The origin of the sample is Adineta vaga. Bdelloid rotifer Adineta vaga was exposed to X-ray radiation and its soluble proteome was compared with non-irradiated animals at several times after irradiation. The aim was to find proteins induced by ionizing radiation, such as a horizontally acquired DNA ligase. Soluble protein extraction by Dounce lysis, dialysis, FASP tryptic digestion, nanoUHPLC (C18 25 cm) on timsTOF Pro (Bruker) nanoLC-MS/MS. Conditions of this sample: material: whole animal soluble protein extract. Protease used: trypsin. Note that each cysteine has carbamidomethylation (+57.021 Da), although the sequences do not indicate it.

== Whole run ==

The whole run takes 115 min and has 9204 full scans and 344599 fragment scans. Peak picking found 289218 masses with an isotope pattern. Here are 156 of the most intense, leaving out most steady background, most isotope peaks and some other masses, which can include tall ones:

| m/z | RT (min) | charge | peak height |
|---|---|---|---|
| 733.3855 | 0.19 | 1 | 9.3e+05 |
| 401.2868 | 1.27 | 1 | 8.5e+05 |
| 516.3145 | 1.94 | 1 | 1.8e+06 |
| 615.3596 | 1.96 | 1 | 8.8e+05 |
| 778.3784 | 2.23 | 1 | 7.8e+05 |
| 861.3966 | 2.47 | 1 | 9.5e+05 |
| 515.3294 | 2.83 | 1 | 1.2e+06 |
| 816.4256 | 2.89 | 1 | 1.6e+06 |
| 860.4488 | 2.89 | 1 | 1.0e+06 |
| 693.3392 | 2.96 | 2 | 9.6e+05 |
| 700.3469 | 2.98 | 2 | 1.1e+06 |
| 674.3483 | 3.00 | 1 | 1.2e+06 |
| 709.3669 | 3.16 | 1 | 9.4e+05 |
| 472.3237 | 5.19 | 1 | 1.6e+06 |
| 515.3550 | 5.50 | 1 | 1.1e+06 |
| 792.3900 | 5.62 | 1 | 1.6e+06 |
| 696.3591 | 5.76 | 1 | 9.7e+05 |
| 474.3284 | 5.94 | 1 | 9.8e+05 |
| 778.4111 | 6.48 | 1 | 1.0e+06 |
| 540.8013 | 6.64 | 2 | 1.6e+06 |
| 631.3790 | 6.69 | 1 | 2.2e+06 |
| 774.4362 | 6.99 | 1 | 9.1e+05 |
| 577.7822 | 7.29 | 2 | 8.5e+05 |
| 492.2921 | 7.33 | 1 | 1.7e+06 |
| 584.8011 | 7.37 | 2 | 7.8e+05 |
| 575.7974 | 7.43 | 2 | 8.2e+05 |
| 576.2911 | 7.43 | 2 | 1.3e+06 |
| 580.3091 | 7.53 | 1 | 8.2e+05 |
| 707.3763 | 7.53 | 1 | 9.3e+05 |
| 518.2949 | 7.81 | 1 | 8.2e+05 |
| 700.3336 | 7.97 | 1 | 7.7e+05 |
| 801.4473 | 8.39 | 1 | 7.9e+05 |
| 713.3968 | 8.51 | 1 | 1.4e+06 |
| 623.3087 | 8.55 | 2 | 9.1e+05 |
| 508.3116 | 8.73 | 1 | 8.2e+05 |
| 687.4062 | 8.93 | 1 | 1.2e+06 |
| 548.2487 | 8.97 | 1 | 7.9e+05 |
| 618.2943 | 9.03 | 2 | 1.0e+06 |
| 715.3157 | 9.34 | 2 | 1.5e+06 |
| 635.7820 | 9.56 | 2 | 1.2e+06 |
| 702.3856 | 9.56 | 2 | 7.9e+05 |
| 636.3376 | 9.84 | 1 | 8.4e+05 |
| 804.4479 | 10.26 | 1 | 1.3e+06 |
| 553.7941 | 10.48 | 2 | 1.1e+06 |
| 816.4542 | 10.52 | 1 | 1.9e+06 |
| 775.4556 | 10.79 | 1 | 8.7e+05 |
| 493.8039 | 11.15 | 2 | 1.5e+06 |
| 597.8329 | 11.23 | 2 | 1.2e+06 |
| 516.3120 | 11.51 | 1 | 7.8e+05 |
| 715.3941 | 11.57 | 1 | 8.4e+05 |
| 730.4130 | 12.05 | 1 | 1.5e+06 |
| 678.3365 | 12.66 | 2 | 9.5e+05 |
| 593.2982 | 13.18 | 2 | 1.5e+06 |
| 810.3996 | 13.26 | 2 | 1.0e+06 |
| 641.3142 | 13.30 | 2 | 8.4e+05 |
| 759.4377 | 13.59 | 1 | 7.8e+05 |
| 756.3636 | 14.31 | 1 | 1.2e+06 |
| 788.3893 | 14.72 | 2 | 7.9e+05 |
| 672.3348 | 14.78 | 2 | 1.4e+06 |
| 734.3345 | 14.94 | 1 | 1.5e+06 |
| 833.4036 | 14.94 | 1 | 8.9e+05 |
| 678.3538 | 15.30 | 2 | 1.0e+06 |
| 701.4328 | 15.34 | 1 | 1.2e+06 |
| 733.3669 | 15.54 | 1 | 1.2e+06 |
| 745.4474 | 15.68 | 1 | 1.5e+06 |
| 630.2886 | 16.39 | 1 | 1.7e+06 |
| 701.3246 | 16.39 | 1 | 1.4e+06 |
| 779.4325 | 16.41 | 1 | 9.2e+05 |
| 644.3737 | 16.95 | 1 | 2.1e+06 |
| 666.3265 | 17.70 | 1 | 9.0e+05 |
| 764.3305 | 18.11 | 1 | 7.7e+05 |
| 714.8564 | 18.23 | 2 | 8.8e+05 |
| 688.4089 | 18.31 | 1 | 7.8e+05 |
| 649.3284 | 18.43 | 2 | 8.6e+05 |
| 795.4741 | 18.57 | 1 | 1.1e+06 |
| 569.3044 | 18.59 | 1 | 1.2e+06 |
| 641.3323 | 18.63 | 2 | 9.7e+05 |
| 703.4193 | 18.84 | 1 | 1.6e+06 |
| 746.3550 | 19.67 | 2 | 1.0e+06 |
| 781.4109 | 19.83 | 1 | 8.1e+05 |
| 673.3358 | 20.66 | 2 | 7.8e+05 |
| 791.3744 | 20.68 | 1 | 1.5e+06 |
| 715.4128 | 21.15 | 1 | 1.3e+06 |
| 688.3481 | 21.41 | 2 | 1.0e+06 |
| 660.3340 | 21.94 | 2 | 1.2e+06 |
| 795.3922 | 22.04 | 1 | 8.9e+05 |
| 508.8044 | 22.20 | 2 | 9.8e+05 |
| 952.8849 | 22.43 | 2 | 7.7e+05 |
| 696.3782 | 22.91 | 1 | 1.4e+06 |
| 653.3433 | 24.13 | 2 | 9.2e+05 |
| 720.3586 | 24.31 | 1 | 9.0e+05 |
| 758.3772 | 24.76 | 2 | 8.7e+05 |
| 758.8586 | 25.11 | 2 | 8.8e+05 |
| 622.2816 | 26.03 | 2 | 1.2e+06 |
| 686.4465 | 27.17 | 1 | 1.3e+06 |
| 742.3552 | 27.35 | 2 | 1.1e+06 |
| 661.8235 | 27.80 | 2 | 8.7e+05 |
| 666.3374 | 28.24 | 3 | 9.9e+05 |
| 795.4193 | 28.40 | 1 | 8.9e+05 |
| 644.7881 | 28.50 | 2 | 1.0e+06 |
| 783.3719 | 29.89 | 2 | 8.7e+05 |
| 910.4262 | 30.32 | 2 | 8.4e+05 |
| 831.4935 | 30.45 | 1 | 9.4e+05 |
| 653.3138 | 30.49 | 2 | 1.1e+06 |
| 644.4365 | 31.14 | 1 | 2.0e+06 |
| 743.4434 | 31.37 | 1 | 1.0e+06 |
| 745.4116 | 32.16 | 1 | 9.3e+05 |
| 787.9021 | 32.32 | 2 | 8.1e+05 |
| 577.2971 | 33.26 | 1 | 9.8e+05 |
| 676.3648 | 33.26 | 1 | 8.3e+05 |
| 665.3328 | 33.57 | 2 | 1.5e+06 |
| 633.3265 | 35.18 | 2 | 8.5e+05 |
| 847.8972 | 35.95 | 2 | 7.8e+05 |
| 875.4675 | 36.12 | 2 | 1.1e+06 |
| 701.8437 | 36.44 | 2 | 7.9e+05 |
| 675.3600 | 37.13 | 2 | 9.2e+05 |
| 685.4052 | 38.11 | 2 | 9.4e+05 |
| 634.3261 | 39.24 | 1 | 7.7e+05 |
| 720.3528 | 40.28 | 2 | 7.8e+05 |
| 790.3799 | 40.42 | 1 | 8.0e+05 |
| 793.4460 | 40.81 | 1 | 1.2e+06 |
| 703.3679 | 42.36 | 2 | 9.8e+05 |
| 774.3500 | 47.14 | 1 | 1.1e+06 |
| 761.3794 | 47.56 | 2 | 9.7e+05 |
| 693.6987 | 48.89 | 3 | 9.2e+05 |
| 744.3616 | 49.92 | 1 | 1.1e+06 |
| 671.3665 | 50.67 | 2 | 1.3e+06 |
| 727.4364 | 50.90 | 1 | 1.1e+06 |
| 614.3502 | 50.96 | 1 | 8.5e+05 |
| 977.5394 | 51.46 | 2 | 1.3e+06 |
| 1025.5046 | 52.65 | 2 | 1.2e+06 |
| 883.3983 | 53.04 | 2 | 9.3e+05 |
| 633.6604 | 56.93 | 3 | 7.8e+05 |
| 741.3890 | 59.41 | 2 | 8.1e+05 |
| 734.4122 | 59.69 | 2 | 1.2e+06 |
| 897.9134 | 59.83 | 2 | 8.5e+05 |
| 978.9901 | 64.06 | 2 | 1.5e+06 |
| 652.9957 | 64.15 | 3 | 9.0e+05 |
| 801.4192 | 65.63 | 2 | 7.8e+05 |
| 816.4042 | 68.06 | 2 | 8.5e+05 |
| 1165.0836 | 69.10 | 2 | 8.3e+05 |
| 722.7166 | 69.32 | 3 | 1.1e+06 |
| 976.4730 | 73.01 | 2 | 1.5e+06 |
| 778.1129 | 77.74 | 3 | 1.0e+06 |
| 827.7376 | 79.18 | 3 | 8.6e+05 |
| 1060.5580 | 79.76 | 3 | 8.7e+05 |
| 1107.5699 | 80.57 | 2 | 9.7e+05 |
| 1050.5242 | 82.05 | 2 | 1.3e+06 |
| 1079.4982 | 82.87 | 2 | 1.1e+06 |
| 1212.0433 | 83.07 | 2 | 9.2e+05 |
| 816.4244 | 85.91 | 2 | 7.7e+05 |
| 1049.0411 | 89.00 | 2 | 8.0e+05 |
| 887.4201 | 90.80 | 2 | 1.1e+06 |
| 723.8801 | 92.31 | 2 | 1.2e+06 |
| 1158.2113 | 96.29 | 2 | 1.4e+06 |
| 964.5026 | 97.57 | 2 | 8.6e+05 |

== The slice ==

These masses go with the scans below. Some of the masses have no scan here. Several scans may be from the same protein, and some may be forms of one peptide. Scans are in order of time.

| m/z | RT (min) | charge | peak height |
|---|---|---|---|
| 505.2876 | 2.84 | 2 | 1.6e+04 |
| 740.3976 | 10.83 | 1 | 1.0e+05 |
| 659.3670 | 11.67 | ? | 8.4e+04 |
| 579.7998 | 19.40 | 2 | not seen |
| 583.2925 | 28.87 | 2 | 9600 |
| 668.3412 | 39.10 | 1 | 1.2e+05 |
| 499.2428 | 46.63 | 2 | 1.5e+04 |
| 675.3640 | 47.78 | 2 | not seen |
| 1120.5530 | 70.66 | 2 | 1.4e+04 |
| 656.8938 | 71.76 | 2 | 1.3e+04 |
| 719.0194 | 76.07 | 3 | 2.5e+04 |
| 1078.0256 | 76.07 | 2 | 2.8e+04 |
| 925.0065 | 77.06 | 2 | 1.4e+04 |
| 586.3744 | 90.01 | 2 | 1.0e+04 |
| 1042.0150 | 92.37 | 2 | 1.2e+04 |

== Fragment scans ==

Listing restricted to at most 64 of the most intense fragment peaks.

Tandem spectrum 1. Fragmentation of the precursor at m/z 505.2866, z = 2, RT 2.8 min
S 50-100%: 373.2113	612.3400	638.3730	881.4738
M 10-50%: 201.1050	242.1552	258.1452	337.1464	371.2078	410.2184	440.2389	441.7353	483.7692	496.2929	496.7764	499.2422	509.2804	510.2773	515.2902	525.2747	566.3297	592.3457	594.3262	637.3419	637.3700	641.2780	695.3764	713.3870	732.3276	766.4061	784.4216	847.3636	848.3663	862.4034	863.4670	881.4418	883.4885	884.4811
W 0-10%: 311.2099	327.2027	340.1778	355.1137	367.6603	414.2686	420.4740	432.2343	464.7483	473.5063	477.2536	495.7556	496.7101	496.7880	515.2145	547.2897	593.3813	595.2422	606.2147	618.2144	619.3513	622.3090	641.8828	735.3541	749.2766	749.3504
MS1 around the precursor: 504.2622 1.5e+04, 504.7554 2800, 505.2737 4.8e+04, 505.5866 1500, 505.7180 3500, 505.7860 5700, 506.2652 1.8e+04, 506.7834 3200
Possible sequences:
  KPATPAAPEK (prob. 0.99)
Marked peaks:
y3 373.21
y5 515.29
y5++ 258.15
y6 612.34
y7 713.39
y8 784.42
y9 881.47
b6 566.33
b7 637.37
b9 863.47
b9++ 432.23
y6-H2O 594.33
y7-H2O 695.38
y8-H2O 766.41
b7-H2O 619.35
precursor-H2O++ 496.29
precursor-NH3++ 496.78

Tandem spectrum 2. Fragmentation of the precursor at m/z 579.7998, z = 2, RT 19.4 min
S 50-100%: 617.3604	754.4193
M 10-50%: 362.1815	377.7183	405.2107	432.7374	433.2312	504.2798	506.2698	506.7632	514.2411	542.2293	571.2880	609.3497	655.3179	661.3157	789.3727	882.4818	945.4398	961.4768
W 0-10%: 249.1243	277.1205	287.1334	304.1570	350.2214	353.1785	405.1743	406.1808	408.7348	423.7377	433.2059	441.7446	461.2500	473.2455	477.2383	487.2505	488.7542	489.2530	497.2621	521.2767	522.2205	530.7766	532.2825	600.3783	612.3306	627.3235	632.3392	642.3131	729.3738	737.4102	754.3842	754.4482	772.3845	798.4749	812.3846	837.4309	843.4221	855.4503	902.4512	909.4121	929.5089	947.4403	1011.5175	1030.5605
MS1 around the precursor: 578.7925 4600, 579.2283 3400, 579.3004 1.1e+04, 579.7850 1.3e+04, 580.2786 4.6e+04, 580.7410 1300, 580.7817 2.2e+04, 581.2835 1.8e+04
Possible sequences:
  FEQHLVTQ[Deamidated]R (prob. 0.99)
Marked peaks:
y2 304.16
y3 405.21
y4 504.28
y5 617.36
y6 754.42
y6++ 377.72
y7 882.48
y7++ 441.74
y8 1011.52
y8++ 506.27
b2 277.12
b3 405.17
b4 542.23
b5 655.32
b6 754.38
b7 855.45
y2-NH3 287.13
y4-NH3 487.25
y7-H2O++ 432.74
y7-NH3++ 433.23
y8-H2O++ 497.26
b7-H2O 837.43
a2 249.12
a4 514.24
a5 627.32
precursor-NH3++ 571.29
internal HLV 350.22

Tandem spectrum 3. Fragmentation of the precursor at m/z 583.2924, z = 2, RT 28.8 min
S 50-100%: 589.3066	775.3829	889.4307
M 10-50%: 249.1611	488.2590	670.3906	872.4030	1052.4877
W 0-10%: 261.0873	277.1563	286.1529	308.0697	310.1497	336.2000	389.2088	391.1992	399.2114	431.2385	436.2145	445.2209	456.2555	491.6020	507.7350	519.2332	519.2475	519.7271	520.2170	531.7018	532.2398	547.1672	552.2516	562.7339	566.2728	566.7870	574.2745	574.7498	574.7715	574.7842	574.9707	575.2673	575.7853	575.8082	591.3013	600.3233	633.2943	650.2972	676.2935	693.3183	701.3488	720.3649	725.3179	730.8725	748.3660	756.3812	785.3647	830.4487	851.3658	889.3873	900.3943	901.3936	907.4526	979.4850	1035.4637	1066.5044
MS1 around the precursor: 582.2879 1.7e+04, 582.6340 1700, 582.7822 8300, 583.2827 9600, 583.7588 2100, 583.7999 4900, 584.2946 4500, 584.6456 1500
Possible sequences:
  LYNWTGQQR (prob. 0.98)
Marked peaks:
y3 431.24
y4 488.26
y5 589.31
y6 775.38
y7 889.43
y7++ 445.22
y8 1052.49
b2 277.16
b3 391.20
y2-NH3 286.15
y7-NH3 872.40
y7-H2O++ 436.21
y8-NH3 1035.46
a2 249.16

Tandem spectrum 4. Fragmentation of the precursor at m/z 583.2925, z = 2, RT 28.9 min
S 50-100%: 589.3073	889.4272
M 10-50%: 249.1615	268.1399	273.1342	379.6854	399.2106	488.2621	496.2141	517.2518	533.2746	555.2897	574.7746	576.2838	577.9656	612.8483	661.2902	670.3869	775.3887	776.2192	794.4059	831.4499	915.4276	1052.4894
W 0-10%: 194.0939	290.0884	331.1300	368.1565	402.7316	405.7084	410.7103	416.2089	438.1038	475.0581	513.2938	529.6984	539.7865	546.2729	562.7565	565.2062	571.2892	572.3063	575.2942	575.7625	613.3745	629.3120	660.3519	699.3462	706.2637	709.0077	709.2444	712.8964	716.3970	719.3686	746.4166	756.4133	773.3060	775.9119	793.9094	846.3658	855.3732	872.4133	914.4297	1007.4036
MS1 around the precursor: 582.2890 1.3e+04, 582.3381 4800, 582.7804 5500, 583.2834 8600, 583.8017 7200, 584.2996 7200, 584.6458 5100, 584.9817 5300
Same precursor as scan 3 and at about the same time. The peaks in common include that scan's y4, y5, y6, y7 and y8.
Possible sequences:
  LYNWTGQQR (prob. 0.95)
Marked peaks:
y4 488.26
y5 589.31
y6 775.39
y7 889.43
y8 1052.49
y5-H2O 571.29
y6-NH3++ 379.69
y7-NH3 872.41
b5-NH3 661.29
b7-NH3 846.37
a2 249.16
precursor-NH3++ 574.77

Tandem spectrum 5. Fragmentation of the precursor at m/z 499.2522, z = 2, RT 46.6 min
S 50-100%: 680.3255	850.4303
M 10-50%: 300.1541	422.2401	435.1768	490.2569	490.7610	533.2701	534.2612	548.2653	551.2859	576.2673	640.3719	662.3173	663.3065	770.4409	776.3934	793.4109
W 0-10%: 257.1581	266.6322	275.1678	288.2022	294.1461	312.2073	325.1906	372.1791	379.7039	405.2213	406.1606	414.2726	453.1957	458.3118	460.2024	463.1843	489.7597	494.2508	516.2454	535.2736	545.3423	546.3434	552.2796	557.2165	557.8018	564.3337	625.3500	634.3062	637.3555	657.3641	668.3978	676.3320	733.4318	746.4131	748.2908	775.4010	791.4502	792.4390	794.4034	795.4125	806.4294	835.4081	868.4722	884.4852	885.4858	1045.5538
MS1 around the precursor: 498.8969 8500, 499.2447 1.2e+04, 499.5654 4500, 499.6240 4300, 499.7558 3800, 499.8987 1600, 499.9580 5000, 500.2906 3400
Possible sequences:
  FGLEEFQK (prob. 0.99)
Marked peaks:
y3 422.24
y4 551.29
y5 680.33
y6 793.41
y7 850.43
b5 576.27
y4-H2O 533.27
y4-NH3 534.26
y5-H2O 662.32
y6-H2O 775.40
internal GLE 300.15
internal LEE 372.18
internal EEF 406.16

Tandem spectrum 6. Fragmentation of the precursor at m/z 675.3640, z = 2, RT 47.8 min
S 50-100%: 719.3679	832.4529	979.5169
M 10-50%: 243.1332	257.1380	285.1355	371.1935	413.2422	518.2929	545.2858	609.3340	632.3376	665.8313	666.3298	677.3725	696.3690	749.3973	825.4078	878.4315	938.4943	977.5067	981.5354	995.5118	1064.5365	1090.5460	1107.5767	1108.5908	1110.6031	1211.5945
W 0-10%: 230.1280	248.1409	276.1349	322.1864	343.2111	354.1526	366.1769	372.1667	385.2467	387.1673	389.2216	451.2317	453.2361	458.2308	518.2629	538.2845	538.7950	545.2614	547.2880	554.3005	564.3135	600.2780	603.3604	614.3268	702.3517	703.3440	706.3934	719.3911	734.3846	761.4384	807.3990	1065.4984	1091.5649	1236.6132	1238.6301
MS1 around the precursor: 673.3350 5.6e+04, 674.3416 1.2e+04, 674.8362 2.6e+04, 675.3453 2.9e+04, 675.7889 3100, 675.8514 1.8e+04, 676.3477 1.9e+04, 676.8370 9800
Possible sequences:
  IEQFLSNTIER (prob. 0.90)
Marked peaks:
y4 518.29
y5 632.34
y6 719.37
y7 832.45
y8 979.52
y9 1107.58
y9++ 554.30
y10 1236.61
b2 243.13
b3 371.19
b4 518.26
y6-NH3 702.35
y9-NH3 1090.55
y9-H2O++ 545.29
b5-NH3 614.33
internal QF-CO 248.14
internal QF 276.13
Likely also present: HFSVEGQLEFR, charge 2, m/z 674.84; its peaks: b2 285.14, y2 322.19, b3 372.17, y3 451.23, y4 564.31, b5 600.28, y6 749.40, y7 878.43, y8 977.51, y9 1064.54

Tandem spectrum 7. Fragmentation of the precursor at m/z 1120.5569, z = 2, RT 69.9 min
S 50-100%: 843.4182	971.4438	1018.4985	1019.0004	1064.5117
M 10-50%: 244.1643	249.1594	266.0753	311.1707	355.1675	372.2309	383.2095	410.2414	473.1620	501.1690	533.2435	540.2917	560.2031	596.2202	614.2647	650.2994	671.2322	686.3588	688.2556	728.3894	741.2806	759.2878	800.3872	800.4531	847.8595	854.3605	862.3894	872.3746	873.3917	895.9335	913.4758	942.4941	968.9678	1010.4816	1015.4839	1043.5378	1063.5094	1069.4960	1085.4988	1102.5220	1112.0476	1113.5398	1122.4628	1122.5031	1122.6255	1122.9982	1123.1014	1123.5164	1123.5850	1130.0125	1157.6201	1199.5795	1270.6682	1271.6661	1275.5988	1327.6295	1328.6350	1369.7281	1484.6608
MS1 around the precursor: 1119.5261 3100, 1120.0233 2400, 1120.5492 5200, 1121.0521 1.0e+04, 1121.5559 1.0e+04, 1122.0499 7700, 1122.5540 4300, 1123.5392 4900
Possible sequences:
  NDAGDSQALVNLTVDAEVSPPK (prob. 0.90)
Marked peaks:
y2 244.16
b5 473.16
b6 560.20
b7 688.26
b8 759.29
b9 872.37
b10 971.44
b11 1085.50
y4-H2O 410.24
b7-NH3 671.23
b8-H2O 741.28
b9-H2O 854.36
precursor-NH3++ 1112.05

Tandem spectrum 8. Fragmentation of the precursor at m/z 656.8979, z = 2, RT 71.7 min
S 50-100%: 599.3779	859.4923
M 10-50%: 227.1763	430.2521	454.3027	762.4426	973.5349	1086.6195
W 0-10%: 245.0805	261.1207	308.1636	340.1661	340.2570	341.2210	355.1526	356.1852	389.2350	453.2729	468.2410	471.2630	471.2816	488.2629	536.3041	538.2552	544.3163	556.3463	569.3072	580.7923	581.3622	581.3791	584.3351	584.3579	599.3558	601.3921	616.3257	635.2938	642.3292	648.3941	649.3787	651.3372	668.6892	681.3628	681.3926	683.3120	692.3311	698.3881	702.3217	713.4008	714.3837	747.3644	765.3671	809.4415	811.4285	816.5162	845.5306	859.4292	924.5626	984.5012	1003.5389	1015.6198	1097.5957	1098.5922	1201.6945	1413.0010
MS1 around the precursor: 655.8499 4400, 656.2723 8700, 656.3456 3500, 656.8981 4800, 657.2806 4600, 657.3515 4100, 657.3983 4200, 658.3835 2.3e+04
Possible sequences:
  IILNPYPLLEK (prob. 0.95)
Marked peaks:
y3 389.24
y5 599.38
y6 762.44
y7 859.49
y7++ 430.25
y8 973.53
y9 1086.62
b2 227.18
b3 340.26
b4 454.30
b8 924.56
y5-H2O 581.36
precursor-NH3++ 648.39
internal ILN 341.22
internal PLLE 453.27
internal PYPL 471.26

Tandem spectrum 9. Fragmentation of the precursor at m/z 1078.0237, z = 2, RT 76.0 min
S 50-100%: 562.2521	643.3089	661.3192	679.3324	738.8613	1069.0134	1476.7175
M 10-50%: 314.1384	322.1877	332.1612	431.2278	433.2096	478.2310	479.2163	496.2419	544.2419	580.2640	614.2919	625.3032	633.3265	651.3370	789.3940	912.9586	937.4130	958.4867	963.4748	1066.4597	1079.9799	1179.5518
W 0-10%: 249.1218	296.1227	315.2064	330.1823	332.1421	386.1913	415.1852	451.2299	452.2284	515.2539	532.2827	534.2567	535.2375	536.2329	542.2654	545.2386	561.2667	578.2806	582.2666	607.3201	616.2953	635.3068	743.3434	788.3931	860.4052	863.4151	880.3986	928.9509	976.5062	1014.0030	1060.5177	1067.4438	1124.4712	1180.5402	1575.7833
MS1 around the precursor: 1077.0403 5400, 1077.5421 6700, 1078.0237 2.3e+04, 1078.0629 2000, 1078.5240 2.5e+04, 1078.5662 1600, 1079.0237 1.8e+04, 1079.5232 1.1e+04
Possible sequences:
  ETTFTVPSLLAEHEYDFR (prob. 0.90)
Marked peaks:
y2 322.19
y8 1066.46
y9 1179.55
y12 1476.72
y12++ 738.86
y13 1575.78
y13++ 788.39
b3 332.14
b4 479.22
b5 580.26
b6 679.33
b8 863.42
b9 976.51
y4-H2O 582.27
b3-H2O 314.14
b5-H2O 562.25
b6-H2O 661.32
b9-H2O 958.49
a6 651.34
precursor-H2O++ 1069.01
internal TF 249.12
internal LAEH 451.23

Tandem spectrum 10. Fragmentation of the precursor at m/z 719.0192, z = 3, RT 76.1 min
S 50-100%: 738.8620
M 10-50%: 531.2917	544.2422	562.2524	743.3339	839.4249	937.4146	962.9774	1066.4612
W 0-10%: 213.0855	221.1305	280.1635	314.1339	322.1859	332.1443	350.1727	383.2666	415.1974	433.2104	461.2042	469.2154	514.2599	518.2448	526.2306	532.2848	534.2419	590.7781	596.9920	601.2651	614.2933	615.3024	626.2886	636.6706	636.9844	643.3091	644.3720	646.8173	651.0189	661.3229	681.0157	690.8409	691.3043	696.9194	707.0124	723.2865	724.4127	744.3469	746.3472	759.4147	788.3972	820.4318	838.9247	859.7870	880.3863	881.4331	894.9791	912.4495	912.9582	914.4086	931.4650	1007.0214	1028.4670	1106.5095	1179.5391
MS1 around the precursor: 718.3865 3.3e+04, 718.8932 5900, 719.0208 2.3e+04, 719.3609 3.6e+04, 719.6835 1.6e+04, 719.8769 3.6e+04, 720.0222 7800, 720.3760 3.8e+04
Same neutral mass as scan 9, in a different charge state and at about the same time. Recurring here: scan 9's b3, y2, y8, y9, y12++ and y13++.
Possible sequences:
  ETTFTVPSLLAEHEYDFR (prob. 0.95)
Marked peaks:
y2 322.19
y8 1066.46
y9 1179.54
y10++ 646.82
y12++ 738.86
y13++ 788.40
y14++ 838.92
y15++ 912.45
y16++ 962.98
b3 332.14
b2-H2O 213.09
b3-H2O 314.13
b4-H2O 461.20
b5-H2O 562.25
b6-H2O 661.32
internal TTF 350.17
y15++ 13C 912.96

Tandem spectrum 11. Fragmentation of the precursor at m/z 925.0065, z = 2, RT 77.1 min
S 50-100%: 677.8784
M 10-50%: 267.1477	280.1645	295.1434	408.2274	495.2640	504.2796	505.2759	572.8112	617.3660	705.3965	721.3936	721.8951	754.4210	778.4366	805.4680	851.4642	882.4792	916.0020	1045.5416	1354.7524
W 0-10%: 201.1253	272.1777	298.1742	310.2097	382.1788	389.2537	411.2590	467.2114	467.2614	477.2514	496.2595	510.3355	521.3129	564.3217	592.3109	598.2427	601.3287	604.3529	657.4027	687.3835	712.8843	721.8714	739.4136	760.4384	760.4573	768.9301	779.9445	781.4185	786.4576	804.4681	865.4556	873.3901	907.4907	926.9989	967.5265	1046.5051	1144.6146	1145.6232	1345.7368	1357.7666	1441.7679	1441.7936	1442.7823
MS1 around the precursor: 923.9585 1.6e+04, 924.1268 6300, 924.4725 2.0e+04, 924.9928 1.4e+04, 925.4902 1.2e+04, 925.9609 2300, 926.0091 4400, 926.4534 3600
Possible sequences:
  FFLSPLVYQHIDTIR (prob. 0.99)
Marked peaks:
y3 389.25
y4 504.28
y5 617.37
y6 754.42
y7 882.48
y8 1045.54
y9 1144.61
y9++ 572.81
y11 1354.75
y11++ 677.88
y12 1441.77
y12++ 721.39
y14++ 851.46
b2 295.14
b3 408.23
b4 495.26
b5 592.31
b6 705.40
b7 804.47
b8 967.53
b11 1345.74
b13++ 781.42
y7-NH3 865.46
y12-NH3++ 712.88
y13-H2O++ 768.93
b4-H2O 477.25
b6-H2O 687.38
b7-H2O 786.46
b12-H2O++ 721.87
a2 267.15
a5 564.32
precursor-H2O++ 916.00
internal LS 201.13
internal LSP-H2O 280.16
internal LSP 298.17
internal LSPL 411.26
y12++ 13C 721.90
y9 13C 1145.62
y12 13C 1442.78

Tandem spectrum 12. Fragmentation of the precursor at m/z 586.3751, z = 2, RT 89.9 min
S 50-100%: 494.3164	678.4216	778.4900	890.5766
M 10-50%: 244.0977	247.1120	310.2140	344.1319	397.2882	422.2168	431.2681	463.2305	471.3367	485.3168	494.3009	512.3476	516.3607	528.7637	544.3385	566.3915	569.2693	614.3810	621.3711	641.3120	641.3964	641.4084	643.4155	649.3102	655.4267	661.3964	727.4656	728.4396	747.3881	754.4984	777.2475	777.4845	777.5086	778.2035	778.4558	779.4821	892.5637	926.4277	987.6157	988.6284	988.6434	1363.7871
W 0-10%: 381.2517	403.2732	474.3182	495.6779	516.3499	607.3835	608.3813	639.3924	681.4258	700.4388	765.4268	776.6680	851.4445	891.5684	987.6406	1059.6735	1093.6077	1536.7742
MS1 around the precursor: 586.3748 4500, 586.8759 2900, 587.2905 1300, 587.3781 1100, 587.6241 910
Possible sequences:
  LAPIVALFLSK (prob. 0.99)
Marked peaks:
y4 494.30
y5 607.38
y6 678.42
y7 777.48
y8 890.58
y9 987.62
y9++ 494.32
y6-NH3 661.40
y9-H2O++ 485.32
internal PIV 310.21
internal APIV 381.25
internal VALF 431.27
internal PIVALF 641.41

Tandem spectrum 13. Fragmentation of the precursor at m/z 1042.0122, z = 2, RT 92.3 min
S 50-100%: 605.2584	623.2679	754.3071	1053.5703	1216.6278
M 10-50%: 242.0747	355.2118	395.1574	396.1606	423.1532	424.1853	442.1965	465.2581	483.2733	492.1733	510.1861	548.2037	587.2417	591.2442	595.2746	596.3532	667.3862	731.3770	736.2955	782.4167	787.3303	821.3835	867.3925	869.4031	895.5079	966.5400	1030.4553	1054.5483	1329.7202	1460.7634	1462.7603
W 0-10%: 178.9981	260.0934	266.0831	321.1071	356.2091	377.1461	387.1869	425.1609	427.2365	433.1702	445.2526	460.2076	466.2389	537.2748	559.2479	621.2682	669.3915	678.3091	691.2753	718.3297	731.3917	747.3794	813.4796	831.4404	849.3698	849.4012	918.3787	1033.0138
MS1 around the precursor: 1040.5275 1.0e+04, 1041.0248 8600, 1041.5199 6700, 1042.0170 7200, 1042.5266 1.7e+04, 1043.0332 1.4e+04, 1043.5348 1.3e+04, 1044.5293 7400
Possible sequences:
  DSGYSLMIYSALDAIQHAK (prob. 0.99)
Marked peaks:
y3 355.21
y4 483.27
y5 596.35
y6 667.39
y7 782.42
y8 895.51
y9 966.54
y10 1053.57
y11 1216.63
y12 1329.72
y13 1460.76
b4 423.15
b5 510.19
b6 623.27
b7 754.31
b8 867.39
b9 1030.46
y4-H2O 465.26
y4-NH3 466.24
b3-H2O 242.07
b5-H2O 492.17
b6-H2O 605.26
b7-H2O 736.30
a4 395.16
a6 595.27
precursor-H2O++ 1033.01
internal SALD 387.19
internal SLMI 445.25

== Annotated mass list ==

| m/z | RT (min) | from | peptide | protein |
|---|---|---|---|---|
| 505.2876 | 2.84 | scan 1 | KPATPAAPEK | non-specific serine/threonine protein kinase (A0A815TFI9) |
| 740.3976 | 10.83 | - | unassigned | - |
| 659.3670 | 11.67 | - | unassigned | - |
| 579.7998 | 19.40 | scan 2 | FEQHLVTQ[Deamidated]R | Nucleolar pre-ribosomal-associated protein 1 (A0A814FXU5) |
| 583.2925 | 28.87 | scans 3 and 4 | LYNWTGQQR | Nucleolar pre-ribosomal-associated protein 1 (A0A814FXU5) |
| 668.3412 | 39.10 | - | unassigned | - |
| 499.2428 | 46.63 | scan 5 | FGLEEFQK | Prostamide/prostaglandin F synthase (A0A815VGQ0) |
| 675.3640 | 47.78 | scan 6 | IEQFLSNTIER | Nucleolar pre-ribosomal-associated protein 1 (A0A814FXU5) |
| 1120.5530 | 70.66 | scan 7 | NDAGDSQALVNLTVDAEVSPPK | a variant or close relative of non-specific serine/threonine protein kinase (A0A815TFI9) |
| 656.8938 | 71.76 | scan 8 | IILNPYPLLEK | Nucleolar pre-ribosomal-associated protein 1 (A0A814FXU5) |
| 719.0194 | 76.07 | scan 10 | ETTFTVPSLLAEHEYDFR | a variant or close relative of non-specific serine/threonine protein kinase (A0A815TFI9) |
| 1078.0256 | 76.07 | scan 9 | ETTFTVPSLLAEHEYDFR | a variant or close relative of non-specific serine/threonine protein kinase (A0A815TFI9) |
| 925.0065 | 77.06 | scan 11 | FFLSPLVYQHIDTIR | Nucleolar pre-ribosomal-associated protein 1 (A0A814FXU5) |
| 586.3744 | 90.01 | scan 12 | LAPIVALFLSK | Nucleolar pre-ribosomal-associated protein 1 (A0A814FXU5) |
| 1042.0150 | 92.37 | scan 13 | DSGYSLMIYSALDAIQHAK | Nucleolar pre-ribosomal-associated protein 1 (A0A814FXU5) |

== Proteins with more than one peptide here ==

- Scans 1, 7, 9 and 10: 3 peptides of non-specific serine/threonine protein kinase (BJG266_LOCUS27653, A0A815TFI9, Adineta steineri) or of its close relatives.
- Scans 2, 3, 4, 6, 8, 11, 12 and 13: 7 peptides of Nucleolar pre-ribosomal-associated protein 1 (EDS130_LOCUS14271, A0A814FXU5, Adineta ricciae). These scans cover residues 198-212, 273-281, 681-702, 706-724, 1454-1462 and 1487-1497 of its 1725 residues.